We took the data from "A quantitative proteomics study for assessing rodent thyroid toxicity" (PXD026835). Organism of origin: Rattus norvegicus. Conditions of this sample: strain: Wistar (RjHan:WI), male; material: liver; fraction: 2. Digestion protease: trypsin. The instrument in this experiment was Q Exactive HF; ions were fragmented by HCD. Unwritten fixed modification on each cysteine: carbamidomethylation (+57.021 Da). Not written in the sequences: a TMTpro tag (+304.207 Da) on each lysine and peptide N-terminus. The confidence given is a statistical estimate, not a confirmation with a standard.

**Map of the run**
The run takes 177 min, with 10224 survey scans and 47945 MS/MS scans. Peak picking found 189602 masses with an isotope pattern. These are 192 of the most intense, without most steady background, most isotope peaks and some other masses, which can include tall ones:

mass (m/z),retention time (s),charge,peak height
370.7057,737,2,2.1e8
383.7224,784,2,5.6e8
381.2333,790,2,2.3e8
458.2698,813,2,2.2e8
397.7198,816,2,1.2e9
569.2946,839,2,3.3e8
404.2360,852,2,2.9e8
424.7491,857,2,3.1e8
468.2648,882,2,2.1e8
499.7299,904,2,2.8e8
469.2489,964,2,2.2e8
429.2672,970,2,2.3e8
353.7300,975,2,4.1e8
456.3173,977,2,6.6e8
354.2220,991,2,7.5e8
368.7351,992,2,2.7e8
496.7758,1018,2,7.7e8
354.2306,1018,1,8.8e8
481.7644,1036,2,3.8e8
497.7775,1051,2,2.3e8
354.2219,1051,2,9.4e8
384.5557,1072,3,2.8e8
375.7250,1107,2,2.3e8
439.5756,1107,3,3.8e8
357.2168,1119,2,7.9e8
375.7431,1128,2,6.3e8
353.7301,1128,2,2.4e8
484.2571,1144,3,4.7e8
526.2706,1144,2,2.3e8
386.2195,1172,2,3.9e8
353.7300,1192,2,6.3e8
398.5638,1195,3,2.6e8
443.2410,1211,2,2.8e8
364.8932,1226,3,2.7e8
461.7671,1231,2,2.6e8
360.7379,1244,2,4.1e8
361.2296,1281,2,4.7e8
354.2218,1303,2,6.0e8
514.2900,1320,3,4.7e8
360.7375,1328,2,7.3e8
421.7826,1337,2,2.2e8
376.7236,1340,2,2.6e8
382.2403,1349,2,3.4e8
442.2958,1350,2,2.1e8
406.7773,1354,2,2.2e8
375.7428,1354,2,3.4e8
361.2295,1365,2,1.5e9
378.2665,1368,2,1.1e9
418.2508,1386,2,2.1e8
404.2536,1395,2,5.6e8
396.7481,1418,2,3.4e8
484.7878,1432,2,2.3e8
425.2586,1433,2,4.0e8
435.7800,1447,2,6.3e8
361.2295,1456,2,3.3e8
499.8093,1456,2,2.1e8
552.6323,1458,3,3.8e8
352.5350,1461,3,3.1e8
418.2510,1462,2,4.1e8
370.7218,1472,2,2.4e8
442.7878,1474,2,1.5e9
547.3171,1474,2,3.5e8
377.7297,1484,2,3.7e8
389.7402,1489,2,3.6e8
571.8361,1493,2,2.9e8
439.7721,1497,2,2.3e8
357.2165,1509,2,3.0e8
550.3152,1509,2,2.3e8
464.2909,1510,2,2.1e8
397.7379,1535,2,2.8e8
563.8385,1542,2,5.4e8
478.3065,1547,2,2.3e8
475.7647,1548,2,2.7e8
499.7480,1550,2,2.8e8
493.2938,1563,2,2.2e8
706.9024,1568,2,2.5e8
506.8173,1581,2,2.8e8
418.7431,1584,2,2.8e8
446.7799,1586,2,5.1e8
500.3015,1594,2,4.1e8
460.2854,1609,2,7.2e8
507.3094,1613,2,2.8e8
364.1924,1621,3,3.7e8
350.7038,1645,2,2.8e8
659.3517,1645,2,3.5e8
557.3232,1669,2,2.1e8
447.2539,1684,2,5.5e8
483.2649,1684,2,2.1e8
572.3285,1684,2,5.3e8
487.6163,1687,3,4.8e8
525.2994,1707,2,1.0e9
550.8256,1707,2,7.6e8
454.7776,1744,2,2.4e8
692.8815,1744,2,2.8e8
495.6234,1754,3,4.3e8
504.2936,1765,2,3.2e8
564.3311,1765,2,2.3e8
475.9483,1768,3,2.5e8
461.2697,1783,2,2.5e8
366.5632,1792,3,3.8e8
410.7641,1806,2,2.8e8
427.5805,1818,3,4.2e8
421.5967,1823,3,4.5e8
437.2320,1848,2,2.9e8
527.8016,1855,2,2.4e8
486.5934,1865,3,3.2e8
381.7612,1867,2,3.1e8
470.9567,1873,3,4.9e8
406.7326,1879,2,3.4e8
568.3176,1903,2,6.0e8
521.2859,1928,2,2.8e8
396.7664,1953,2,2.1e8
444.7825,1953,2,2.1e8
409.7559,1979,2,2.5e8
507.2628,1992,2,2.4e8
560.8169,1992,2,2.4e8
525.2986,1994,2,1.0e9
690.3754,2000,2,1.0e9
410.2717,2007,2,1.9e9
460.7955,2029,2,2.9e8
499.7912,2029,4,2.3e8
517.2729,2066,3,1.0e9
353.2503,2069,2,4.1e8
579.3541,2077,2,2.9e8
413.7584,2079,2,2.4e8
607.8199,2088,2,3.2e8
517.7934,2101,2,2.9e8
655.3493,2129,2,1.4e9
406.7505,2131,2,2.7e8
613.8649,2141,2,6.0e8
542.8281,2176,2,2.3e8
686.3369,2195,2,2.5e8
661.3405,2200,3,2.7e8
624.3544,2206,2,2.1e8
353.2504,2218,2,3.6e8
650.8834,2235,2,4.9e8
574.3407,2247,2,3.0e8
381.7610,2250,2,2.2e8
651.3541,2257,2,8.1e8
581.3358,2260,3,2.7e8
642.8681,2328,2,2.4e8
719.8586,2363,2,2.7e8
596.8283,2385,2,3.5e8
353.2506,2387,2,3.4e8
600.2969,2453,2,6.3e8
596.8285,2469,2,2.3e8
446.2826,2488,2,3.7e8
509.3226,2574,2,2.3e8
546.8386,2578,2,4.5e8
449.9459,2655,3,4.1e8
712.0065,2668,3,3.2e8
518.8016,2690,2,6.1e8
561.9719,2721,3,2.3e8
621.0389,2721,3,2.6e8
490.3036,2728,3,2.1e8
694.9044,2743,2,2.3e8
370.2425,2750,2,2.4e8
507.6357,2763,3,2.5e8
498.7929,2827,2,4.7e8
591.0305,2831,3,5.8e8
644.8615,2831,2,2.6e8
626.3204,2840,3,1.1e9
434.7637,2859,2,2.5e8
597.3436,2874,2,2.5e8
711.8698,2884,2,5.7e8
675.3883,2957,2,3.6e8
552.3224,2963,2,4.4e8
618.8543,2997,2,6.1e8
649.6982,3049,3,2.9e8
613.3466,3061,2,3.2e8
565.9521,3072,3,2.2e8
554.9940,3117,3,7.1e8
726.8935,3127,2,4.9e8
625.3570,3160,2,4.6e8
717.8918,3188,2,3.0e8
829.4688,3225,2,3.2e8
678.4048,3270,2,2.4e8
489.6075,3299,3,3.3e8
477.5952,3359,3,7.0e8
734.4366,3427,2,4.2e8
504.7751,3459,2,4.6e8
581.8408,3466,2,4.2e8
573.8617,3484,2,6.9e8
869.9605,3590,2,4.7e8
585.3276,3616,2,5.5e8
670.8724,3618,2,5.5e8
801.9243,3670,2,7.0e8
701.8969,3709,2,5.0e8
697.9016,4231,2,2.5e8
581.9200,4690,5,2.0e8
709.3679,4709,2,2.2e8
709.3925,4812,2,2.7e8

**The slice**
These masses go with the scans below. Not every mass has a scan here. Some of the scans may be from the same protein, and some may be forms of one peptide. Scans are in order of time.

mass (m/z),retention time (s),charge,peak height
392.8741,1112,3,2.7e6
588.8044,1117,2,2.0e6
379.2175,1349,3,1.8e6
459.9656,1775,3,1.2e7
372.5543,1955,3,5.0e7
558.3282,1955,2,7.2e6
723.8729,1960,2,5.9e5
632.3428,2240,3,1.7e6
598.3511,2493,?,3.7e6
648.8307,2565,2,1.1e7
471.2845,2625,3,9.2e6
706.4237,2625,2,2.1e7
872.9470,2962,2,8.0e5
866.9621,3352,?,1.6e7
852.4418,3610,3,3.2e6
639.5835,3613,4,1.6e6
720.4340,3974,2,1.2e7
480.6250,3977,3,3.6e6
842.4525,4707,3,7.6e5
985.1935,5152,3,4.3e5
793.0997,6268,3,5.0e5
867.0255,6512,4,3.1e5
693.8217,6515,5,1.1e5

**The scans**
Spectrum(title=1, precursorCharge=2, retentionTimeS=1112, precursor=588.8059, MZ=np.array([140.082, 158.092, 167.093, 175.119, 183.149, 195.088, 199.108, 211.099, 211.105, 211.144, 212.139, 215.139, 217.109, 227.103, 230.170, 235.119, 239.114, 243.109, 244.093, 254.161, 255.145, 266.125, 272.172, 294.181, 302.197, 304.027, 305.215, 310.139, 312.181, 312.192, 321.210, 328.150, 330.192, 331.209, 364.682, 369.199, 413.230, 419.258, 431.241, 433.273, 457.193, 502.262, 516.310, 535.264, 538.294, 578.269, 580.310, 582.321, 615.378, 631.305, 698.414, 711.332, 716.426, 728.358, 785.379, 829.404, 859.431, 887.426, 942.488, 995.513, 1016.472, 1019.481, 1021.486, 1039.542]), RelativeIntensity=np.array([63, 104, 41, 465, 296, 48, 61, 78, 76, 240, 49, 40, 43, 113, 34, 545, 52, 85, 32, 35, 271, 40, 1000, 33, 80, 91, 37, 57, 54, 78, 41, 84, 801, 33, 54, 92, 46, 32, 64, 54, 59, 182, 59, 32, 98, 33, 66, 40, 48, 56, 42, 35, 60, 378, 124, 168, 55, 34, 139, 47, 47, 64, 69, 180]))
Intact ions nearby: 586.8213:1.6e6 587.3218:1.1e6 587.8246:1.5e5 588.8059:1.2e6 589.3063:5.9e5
Proposed sequence: NYPEGHR [0.90]
From: NADH dehydrogenase [ubiquinone] flavoprotein 2, mitochondrial (Ndufv2, P19234)
Fragment ions: 175.119 y1, 312.181 y2, 369.199 y3, 419.258 b1, 582.321 b2, 158.092 y1-NH3, 578.269 y5-NH3, 305.215 whole tag

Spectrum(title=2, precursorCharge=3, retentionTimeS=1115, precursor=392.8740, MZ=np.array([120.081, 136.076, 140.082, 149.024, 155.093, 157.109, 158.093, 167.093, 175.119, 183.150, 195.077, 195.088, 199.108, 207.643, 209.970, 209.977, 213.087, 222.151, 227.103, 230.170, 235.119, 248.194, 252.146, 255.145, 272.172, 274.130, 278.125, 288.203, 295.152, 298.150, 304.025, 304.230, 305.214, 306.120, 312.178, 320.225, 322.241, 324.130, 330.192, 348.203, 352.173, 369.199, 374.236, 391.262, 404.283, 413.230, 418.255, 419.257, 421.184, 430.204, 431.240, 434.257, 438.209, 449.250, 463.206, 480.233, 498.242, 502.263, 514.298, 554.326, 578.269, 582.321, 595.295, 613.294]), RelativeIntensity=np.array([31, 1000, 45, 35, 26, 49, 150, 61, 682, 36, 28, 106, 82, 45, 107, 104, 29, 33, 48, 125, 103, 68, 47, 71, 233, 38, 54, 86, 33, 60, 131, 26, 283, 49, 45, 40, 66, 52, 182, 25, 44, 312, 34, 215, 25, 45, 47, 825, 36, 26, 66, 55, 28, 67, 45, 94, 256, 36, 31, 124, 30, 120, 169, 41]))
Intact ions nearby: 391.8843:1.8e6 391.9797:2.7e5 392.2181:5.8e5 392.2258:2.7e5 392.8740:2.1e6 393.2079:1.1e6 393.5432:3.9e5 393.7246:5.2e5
The same neutral mass as scan 1, in a different charge state and at about the same time. Shared peaks include scan 1's b1, b2, y1, y2 and y3.
Proposed sequence: NYPEGHR [0.99]
From: NADH dehydrogenase [ubiquinone] flavoprotein 2, mitochondrial (Ndufv2, P19234)
Fragment ions: 175.119 y1, 312.178 y2, 369.199 y3, 498.242 y4, 595.295 y5, 298.150 y5++, 419.257 b1, 582.321 b2, 157.109 y1-H2O, 158.093 y1-NH3, 295.152 y2-NH3, 352.173 y3-NH3, 480.233 y4-H2O, 578.269 y5-NH3, 391.262 a1, 554.326 a2, 167.093 internal GH-CO, 195.088 internal GH, 199.108 internal PE-CO, 227.103 internal PE, 306.120 internal EGH-H2O, 324.130 internal EGH, 421.184 internal PEGH, 136.076 Y immonium, 305.214 whole tag

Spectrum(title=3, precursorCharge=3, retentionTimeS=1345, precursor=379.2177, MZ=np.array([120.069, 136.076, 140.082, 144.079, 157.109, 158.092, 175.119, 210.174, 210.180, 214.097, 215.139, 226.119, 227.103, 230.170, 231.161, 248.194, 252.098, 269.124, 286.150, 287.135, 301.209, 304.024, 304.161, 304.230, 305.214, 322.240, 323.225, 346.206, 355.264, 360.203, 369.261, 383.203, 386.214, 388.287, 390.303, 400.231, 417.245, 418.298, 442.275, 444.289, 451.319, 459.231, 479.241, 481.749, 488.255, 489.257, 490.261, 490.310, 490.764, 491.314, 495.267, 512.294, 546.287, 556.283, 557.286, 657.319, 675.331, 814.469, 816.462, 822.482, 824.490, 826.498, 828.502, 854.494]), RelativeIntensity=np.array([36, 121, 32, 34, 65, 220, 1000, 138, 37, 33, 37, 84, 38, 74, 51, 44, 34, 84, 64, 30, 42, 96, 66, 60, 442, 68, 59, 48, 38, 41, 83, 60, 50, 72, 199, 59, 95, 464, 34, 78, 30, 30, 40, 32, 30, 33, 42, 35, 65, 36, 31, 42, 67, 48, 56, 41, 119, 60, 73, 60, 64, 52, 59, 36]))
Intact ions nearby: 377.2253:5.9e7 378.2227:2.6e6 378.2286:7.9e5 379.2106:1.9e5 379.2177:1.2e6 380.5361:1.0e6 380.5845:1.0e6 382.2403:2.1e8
Proposed sequence: no confident match

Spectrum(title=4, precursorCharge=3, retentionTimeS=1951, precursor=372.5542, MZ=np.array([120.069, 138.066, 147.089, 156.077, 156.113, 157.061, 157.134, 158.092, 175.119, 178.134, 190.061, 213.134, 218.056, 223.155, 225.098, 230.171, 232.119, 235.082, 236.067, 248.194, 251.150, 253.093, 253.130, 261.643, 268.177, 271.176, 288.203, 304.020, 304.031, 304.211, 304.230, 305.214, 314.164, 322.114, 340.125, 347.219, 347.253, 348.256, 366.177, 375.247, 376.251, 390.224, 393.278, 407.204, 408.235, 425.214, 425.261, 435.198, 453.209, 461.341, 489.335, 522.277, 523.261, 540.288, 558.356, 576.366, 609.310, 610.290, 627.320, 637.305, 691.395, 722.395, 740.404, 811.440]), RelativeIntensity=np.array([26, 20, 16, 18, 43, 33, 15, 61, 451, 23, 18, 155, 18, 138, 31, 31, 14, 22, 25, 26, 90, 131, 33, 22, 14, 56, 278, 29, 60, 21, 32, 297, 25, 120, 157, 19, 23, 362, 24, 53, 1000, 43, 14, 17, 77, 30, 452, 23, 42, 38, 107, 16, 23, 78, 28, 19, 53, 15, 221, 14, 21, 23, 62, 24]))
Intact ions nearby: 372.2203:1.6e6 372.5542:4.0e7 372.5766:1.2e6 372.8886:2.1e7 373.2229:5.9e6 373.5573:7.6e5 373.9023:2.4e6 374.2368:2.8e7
Proposed sequence: AISDHIR [0.99]
From: Malate dehydrogenase, cytoplasmic (Mdh1, O88989)
Fragment ions: 175.119 y1, 288.203 y2, 425.261 y3, 213.134 y3++, 540.288 y4, 627.320 y5, 314.164 y5++, 740.404 y6, 376.251 b1, 489.335 b2, 576.366 b3, 691.395 b4, 158.092 y1-NH3, 271.176 y2-NH3, 408.235 y3-NH3, 522.277 y4-H2O, 523.261 y4-NH3, 261.643 y4-H2O++, 609.310 y5-H2O, 610.290 y5-NH3, 722.395 y6-H2O, 558.356 b3-H2O, 348.256 a1, 461.341 a2, 223.155 internal HI-CO, 225.098 internal DH-CO, 251.150 internal HI, 253.093 internal DH, 322.114 internal SDH-H2O, 340.125 internal SDH, 366.177 internal DHI, 453.209 internal ISDH, 305.214 whole tag

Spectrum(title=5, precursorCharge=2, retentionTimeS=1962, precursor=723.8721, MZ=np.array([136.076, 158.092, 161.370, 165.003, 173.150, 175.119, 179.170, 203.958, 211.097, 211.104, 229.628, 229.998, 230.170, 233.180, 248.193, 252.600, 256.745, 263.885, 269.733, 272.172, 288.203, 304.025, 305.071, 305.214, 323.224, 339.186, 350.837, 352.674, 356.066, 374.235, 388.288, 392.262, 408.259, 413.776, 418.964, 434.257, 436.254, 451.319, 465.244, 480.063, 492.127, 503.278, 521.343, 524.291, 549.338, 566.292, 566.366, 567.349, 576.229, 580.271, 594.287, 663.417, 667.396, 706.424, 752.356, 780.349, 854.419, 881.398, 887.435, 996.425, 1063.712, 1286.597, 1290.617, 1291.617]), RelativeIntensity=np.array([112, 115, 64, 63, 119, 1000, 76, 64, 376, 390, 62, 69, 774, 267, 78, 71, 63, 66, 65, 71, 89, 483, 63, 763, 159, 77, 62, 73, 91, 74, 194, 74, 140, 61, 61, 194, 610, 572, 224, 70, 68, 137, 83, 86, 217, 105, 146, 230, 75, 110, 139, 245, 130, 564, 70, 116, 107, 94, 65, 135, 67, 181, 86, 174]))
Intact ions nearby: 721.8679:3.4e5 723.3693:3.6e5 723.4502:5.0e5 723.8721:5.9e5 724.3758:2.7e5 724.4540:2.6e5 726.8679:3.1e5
Proposed sequence: CEGETDK [0.65] / something unlisted [0.35]
From: CDKN2A-interacting protein (Cdkn2aip, Q5U2X0), if the peptide is right
Fragment ions: 451.319 y1, 667.396 y3, 465.244 b1, 594.287 b2, 780.349 b4, 881.398 b5, 996.425 b6, 566.292 a2, 752.356 a4, 305.214 whole tag

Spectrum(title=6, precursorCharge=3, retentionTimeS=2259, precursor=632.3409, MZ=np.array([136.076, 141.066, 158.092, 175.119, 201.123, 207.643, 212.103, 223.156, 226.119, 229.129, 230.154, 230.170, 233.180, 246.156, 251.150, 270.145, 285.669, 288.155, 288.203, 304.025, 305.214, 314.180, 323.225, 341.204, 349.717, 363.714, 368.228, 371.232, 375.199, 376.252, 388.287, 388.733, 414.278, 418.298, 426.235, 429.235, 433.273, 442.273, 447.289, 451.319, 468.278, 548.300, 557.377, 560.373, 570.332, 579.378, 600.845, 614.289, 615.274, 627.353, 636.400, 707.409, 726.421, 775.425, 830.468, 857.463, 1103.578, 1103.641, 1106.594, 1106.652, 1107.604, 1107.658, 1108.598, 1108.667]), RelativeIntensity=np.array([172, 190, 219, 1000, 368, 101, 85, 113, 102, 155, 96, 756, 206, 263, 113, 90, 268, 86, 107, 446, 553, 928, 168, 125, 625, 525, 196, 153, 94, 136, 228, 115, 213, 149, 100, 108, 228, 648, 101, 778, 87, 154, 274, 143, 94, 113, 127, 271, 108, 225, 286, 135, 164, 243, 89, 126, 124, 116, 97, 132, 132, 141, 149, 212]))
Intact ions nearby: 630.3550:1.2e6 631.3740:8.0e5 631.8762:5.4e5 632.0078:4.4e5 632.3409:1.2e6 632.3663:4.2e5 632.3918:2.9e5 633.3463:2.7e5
Proposed sequence: no confident match

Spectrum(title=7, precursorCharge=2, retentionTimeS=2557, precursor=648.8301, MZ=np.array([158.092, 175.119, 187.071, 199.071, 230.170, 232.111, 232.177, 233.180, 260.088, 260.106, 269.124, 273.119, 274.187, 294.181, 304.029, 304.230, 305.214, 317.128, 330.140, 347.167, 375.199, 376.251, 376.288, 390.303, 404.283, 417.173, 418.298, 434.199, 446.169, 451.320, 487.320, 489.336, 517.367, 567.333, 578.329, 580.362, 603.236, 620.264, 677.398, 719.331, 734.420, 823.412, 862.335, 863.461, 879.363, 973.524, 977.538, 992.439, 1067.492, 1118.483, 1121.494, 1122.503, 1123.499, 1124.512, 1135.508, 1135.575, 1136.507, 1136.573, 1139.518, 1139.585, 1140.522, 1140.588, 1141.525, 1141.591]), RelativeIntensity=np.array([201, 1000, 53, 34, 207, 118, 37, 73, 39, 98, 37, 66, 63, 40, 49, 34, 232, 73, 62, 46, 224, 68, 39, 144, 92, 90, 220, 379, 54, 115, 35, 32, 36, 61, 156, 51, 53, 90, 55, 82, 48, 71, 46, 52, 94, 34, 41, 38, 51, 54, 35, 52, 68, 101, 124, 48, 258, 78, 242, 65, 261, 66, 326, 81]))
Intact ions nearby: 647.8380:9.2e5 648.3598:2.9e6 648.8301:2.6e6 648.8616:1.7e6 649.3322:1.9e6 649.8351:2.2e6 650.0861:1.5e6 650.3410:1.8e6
Proposed sequence: ICVGESGDR [0.99]
From: Large ribosomal subunit protein uL5 (Rpl11, P62914)
Fragment ions: 175.119 y1, 347.167 y3, 434.199 y4, 620.264 y6, 719.331 y7, 879.363 y8, 418.298 b1, 578.329 b2, 677.398 b3, 734.420 b4, 863.461 b5, 158.092 y1-NH3, 273.119 y2-NH3, 330.140 y3-NH3, 417.173 y4-NH3, 603.236 y6-NH3, 862.335 y8-NH3, 390.303 a1, 187.071 internal GE, 232.111 internal CV-CO, 260.088 internal SGD, 260.106 internal CV, 317.128 internal CVG, 446.169 internal CVGE, 305.214 whole tag

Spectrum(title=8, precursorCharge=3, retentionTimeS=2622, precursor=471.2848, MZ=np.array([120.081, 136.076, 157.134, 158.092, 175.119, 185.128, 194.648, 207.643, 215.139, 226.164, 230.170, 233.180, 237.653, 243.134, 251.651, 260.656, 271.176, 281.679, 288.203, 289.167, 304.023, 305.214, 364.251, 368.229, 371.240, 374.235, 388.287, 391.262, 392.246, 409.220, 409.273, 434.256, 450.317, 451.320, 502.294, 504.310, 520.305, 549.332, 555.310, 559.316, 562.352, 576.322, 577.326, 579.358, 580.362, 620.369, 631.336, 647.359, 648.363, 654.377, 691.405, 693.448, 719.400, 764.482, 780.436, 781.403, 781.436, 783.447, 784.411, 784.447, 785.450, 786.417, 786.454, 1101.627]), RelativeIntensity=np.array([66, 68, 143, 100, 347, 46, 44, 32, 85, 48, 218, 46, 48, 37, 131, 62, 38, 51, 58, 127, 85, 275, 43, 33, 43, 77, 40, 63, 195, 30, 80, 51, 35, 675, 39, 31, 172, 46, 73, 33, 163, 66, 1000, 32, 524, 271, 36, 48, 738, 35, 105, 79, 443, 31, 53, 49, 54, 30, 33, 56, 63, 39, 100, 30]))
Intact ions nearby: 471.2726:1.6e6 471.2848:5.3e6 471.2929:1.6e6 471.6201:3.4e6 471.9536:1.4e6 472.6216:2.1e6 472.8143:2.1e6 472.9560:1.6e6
Proposed sequence: SQGAALEK [0.99]
From: Malate dehydrogenase, cytoplasmic (Mdh1, O88989)
Fragment ions: 451.320 y1, 226.164 y1++, 580.362 y2, 693.448 y3, 764.482 y4, 392.246 b1, 520.305 b2, 577.326 b3, 648.363 b4, 719.400 b5, 562.352 y2-H2O, 281.679 y2-H2O++, 374.235 y4-NH3++, 502.294 b2-H2O, 559.316 b3-H2O, 631.336 b4-NH3, 364.251 a1, 549.332 a3, 620.369 a4, 691.405 a5, 157.134 internal AL-CO, 185.128 internal AL, 215.139 internal LE-CO, 243.134 internal LE, 305.214 whole tag

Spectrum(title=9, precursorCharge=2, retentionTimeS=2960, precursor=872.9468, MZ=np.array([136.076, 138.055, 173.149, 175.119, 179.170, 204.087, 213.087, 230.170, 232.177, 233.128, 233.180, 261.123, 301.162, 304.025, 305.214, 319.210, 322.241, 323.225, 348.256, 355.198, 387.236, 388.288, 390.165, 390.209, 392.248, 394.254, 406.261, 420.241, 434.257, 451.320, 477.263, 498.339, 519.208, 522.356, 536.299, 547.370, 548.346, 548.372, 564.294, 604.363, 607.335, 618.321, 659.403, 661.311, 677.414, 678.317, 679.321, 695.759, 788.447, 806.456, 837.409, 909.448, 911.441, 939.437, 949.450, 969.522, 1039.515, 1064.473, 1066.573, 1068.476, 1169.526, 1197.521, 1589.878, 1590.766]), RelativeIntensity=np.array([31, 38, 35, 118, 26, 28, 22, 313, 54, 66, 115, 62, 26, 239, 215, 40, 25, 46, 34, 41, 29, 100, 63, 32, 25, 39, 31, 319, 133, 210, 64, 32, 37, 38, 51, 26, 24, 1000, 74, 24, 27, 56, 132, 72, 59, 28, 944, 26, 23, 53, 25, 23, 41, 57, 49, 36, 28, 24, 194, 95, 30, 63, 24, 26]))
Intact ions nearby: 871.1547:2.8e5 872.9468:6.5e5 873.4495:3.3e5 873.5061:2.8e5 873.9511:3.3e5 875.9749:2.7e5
Proposed sequence: DGSDPYEEPK [0.99]
From: Ethanolamine-phosphate cytidylyltransferase (Pcyt2, O88637)
Fragment ions: 451.320 y1, 548.372 y2, 677.414 y3, 806.456 y4, 969.522 y5, 1066.573 y6, 420.241 b1, 477.263 b2, 564.294 b3, 679.321 b4, 939.437 b6, 1068.476 b7, 1197.521 b8, 659.403 y3-H2O, 788.447 y4-H2O, 661.311 b4-H2O, 392.248 a1, 536.299 a3, 911.441 a6, 1169.526 a8, 213.087 internal DP, 233.128 internal PY-CO, 261.123 internal PY, 390.165 internal PYE, 519.208 internal PYEE, 136.076 Y immonium, 305.214 whole tag

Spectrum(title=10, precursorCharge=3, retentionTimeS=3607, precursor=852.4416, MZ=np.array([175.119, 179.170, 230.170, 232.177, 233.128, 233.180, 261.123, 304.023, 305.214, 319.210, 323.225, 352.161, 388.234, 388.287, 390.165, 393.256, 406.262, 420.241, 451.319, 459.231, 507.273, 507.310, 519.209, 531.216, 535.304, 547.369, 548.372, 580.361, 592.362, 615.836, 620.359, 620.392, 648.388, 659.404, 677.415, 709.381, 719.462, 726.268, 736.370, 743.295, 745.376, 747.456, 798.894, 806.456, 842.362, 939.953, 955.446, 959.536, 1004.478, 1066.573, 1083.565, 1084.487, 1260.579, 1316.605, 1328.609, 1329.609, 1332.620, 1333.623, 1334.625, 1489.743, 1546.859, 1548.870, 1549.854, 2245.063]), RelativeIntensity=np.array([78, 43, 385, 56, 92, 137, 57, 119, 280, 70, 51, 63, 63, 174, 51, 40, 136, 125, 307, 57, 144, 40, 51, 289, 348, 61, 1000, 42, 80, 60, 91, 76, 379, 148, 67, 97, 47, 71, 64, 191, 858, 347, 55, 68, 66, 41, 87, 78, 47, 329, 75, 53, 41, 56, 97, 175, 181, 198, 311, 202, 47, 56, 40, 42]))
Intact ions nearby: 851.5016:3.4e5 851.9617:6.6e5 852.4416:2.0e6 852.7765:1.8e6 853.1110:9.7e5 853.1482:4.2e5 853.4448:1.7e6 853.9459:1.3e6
Relative to scan 9, this peptide measures about 810.42 Da heavier. Shared peaks include that scan's y1, y2, y3, y4 and y6. Shifted by that mass: scan 9's b4 to 1489.743 (b11 here).
Proposed sequence: TEIVPDRDGSDPYEEPK [0.99]
From: Ethanolamine-phosphate cytidylyltransferase (Pcyt2, O88637)
Fragment ions: 451.319 y1, 548.372 y2, 677.415 y3, 806.456 y4, 1066.573 y6, 798.894 y11++, 406.262 b1, 535.304 b2, 648.388 b3, 747.456 b4, 959.536 b6, 615.836 b8++, 1489.743 b11, 745.376 b11++, 939.953 b14++, 1004.478 b15++, 659.404 y3-H2O, 736.370 b11-H2O++, 507.310 a2, 620.392 a3, 719.462 a4, 233.128 internal PY-CO, 261.123 internal PY, 390.165 internal PYE, 519.209 internal PYEE, 305.214 whole tag

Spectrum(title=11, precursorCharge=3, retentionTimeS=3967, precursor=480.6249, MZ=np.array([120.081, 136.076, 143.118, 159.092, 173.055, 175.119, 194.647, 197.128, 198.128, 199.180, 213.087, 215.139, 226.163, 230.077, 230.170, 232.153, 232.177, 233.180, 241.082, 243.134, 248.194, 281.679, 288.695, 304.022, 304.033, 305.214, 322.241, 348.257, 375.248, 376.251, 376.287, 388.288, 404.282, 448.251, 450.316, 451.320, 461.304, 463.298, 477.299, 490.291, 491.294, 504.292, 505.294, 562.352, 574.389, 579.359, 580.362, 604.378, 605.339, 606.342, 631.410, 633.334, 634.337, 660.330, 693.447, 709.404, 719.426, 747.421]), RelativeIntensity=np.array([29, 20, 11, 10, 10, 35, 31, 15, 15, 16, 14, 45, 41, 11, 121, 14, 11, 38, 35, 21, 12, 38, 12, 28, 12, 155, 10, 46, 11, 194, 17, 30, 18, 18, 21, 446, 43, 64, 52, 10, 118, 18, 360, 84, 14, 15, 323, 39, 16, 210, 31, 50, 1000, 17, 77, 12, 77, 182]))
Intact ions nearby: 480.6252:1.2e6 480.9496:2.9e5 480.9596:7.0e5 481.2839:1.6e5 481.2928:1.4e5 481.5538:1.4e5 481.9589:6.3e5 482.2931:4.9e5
Proposed sequence: AEEILEK [0.95]
From: Large ribosomal subunit protein uL5 (Rpl11, P62914)
Fragment ions: 451.320 y1, 226.163 y1++, 580.362 y2, 693.447 y3, 376.251 b1, 505.294 b2, 634.337 b3, 747.421 b4, 562.352 y2-H2O, 281.679 y2-H2O++, 348.257 a1, 477.299 a2, 606.342 a3, 719.426 a4, 215.139 internal EI-CO, 243.134 internal EI, 305.214 whole tag

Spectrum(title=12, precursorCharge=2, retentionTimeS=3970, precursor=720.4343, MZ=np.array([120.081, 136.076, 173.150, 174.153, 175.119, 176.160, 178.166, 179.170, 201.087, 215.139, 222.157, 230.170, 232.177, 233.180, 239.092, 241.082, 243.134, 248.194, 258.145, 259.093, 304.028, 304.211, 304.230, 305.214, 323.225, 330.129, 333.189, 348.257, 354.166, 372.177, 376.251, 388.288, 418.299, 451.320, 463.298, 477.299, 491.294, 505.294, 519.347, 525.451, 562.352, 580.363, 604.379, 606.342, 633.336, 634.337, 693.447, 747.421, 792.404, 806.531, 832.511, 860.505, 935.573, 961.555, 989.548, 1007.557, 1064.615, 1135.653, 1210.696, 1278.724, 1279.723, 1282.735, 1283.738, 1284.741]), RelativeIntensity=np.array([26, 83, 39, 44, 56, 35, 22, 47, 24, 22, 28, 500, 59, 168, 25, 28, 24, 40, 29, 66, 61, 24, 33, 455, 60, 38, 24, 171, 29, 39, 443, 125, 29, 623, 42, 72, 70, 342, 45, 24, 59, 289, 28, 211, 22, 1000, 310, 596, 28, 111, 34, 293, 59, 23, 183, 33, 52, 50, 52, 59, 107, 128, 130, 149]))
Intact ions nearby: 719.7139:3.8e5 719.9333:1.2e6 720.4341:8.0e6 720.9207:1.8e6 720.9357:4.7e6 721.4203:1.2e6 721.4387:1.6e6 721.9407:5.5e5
Same neutral mass as scan 11, in a different charge state and at about the same time. Shared peaks include scan 11's b1, b2, b3, b4, y1, y2 and y3.
Proposed sequence: AEEILEK [0.99]
From: Large ribosomal subunit protein uL5 (Rpl11, P62914)
Fragment ions: 451.320 y1, 580.363 y2, 693.447 y3, 806.531 y4, 935.573 y5, 1064.615 y6, 376.251 b1, 505.294 b2, 634.337 b3, 747.421 b4, 860.505 b5, 989.548 b6, 562.352 y2-H2O, 348.257 a1, 477.299 a2, 606.342 a3, 832.511 a5, 961.555 a6, 215.139 internal EI-CO, 241.082 internal EE-H2O, 243.134 internal EI, 259.093 internal EE, 354.166 internal EEI-H2O, 372.177 internal EEI, 305.214 whole tag

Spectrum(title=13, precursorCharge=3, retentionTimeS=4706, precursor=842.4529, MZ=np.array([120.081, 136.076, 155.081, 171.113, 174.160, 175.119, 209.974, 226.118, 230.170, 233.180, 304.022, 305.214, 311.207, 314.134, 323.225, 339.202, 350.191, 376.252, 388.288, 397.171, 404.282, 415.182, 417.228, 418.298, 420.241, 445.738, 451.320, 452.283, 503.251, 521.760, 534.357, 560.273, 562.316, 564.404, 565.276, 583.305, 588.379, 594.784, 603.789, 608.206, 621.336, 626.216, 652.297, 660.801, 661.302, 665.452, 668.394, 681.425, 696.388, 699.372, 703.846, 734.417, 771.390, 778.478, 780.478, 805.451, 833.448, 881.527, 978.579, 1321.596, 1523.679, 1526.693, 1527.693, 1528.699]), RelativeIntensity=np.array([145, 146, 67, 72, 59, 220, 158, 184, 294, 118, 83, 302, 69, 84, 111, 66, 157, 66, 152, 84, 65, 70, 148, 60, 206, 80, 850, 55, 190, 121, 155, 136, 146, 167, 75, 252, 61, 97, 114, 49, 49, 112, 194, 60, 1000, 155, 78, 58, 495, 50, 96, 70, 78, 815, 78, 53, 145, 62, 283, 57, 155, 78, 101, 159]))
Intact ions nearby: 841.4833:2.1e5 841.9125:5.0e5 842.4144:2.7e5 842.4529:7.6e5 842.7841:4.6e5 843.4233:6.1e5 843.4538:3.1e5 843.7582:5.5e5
Proposed sequence: DYLHGDNSDIIPTDTIK [0.99]
From: Uricase (Uox, P09118)
Fragment ions: 451.320 y1, 564.404 y2, 665.452 y3, 780.478 y4, 881.527 y5, 978.579 y6, 420.241 b1, 583.305 b2, 696.388 b3, 833.448 b4, 417.228 b4++, 445.738 b5++, 503.251 b6++, 560.273 b7++, 603.789 b8++, 1321.596 b9, 661.302 b9++, 594.784 b8-H2O++, 652.297 b9-H2O++, 668.394 a3, 805.451 a4, 314.134 internal PTD, 415.182 internal PTDT, 136.076 Y immonium, 305.214 whole tag

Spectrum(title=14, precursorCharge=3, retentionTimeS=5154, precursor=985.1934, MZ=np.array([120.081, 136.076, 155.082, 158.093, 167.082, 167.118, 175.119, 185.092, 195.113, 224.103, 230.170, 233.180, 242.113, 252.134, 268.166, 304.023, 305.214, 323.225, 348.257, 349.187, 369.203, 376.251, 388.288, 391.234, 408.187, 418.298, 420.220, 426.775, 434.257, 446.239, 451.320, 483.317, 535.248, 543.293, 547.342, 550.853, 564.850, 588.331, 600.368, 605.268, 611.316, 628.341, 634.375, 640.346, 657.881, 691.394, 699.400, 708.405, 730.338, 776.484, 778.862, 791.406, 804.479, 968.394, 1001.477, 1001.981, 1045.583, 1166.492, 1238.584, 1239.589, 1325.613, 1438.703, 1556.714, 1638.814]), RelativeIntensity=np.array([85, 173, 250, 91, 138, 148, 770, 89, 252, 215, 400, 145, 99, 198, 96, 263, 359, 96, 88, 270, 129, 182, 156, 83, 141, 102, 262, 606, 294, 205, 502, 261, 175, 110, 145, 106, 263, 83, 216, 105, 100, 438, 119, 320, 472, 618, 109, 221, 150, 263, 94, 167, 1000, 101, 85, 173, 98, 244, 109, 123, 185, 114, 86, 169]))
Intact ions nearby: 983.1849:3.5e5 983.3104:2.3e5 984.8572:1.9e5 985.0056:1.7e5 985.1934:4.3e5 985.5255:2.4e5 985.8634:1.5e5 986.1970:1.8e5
Proposed sequence: KDLYANTVLSGGSTM(ox)YPGIADR [0.90]
From: a variant or close relative of Actin, cytoplasmic 1 (Actb, P60711)
Fragment ions: 175.119 y1, 628.341 y6, 791.406 y7, 426.775 b2++, 483.317 b3++, 564.850 b4++, 600.368 b5++, 158.093 y1-NH3, 611.316 y6-NH3, 699.400 b7-NH3++, 268.166 internal PGI, 136.076 Y immonium, 305.214 whole tag

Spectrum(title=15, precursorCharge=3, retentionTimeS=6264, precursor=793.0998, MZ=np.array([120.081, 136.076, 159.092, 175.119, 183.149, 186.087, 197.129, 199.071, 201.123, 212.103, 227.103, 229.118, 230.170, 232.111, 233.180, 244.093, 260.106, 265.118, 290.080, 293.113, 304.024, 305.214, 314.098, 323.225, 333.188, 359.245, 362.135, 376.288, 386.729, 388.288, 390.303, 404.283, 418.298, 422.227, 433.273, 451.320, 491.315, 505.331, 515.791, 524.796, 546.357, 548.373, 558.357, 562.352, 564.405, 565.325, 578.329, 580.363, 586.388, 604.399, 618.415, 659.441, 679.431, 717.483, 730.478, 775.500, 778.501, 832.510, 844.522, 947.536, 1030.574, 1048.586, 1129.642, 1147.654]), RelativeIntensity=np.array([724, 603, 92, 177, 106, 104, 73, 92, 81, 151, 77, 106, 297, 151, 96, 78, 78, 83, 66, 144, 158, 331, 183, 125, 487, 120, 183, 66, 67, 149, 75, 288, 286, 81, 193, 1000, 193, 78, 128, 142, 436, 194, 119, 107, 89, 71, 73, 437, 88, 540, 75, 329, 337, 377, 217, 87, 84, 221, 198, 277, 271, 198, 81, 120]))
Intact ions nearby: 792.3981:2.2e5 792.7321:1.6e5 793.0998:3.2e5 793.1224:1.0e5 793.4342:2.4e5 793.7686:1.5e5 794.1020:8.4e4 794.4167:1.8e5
Proposed sequence: VSLLDDTVYECVVEK [0.99]
From: Protein 4.1 (Epb41, A6ISR5)
Fragment ions: 451.320 y1, 580.363 y2, 679.431 y3, 778.501 y4, 404.283 b1, 491.315 b2, 604.399 b3, 717.483 b4, 832.510 b5, 947.536 b6, 1048.586 b7, 1147.654 b8, 562.352 y2-H2O, 586.388 b3-H2O, 1030.574 b7-H2O, 1129.642 b8-H2O, 376.288 a1, 201.123 internal SL, 229.118 internal LD, 232.111 internal CV-CO, 260.106 internal CV, 265.118 internal YE-CO, 290.080 internal EC, 293.113 internal YE, 136.076 Y immonium, 305.214 whole tag

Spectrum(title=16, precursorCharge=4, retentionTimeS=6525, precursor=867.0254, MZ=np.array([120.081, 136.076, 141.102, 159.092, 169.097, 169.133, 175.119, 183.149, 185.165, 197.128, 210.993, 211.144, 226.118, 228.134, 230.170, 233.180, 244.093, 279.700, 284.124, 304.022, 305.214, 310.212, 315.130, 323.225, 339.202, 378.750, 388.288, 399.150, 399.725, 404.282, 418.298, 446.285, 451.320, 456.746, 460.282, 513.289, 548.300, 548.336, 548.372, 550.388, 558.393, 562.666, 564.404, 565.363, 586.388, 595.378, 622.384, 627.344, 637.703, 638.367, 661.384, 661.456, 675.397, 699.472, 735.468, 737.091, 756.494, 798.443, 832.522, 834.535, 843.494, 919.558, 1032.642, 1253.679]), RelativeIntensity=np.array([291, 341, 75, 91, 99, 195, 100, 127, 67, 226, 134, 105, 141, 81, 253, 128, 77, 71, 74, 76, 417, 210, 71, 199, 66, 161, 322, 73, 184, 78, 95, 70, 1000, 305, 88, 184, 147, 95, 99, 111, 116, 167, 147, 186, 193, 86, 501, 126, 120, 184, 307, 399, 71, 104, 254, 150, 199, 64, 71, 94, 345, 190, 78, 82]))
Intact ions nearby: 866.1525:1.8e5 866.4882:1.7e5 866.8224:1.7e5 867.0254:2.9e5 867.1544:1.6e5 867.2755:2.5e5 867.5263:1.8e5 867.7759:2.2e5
Proposed sequence: NELHNLLDKPQLQGIPVLVLGNK [0.99]
From: ADP-ribosylation factor-like protein 8B (Arl8b, Q66HA6)
Fragment ions: 451.320 y1, 565.363 y2, 622.384 y3, 735.468 y4, 834.535 y5, 548.300 b2, 661.384 b3, 798.443 b4, 399.725 b4++, 456.746 b5++, 513.289 b6++, 1253.679 b8, 627.344 b8++, 843.494 b9++, 562.666 b9+++, 637.703 b11+++, 675.397 b12+++, 737.091 b14+++, 548.336 y2-NH3, 310.212 internal IPV, 339.202 internal PQL, 305.214 whole tag

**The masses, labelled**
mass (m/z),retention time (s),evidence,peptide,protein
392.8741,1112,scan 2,NYPEGHR,Ndufv2
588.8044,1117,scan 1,NYPEGHR,Ndufv2
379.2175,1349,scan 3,unknown,-
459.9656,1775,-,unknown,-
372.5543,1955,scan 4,AISDHIR,Mdh1
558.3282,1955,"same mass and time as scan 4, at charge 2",AISDHIR,Mdh1
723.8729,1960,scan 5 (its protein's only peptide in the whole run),CEGETDK (uncertain),"Cdkn2aip, if the peptide is right (rests on one peptide)"
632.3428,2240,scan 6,unknown,-
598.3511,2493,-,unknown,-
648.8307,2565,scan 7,ICVGESGDR,Rpl11
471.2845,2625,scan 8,SQGAALEK,Mdh1
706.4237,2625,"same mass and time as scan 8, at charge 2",SQGAALEK,Mdh1
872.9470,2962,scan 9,DGSDPYEEPK,Pcyt2
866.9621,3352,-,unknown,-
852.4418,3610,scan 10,TEIVPDRDGSDPYEEPK,Pcyt2
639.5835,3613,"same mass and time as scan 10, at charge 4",TEIVPDRDGSDPYEEPK,Pcyt2
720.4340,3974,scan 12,AEEILEK,Rpl11
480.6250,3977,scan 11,AEEILEK,Rpl11
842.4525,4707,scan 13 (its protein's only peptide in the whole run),DYLHGDNSDIIPTDTIK,Uox (rests on one peptide)
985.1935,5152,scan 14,KDLYANTVLSGGSTM(ox)YPGIADR,a variant or close relative of Actb
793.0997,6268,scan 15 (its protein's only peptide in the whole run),VSLLDDTVYECVVEK,Epb41 (rests on one peptide)
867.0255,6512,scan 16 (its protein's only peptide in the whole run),NELHNLLDKPQLQGIPVLVLGNK,Arl8b (rests on one peptide)
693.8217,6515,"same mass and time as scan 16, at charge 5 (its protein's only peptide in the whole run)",NELHNLLDKPQLQGIPVLVLGNK,Arl8b (rests on one peptide)

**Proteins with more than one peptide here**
- Scans 4 and 8: 2 peptides of Malate dehydrogenase, cytoplasmic (Mdh1, O88989). These scans cover residues 111-118 and 249-255 of its 334 residues.
- Scans 7, 11 and 12: 2 peptides of Large ribosomal subunit protein uL5 (Rpl11, P62914). These scans cover residues 24-32 and 79-85 of its 178 residues.
- Scans 9 and 10: 2 peptides of Ethanolamine-phosphate cytidylyltransferase (Pcyt2, O88637). These scans cover residues 328-344 of its 404 residues.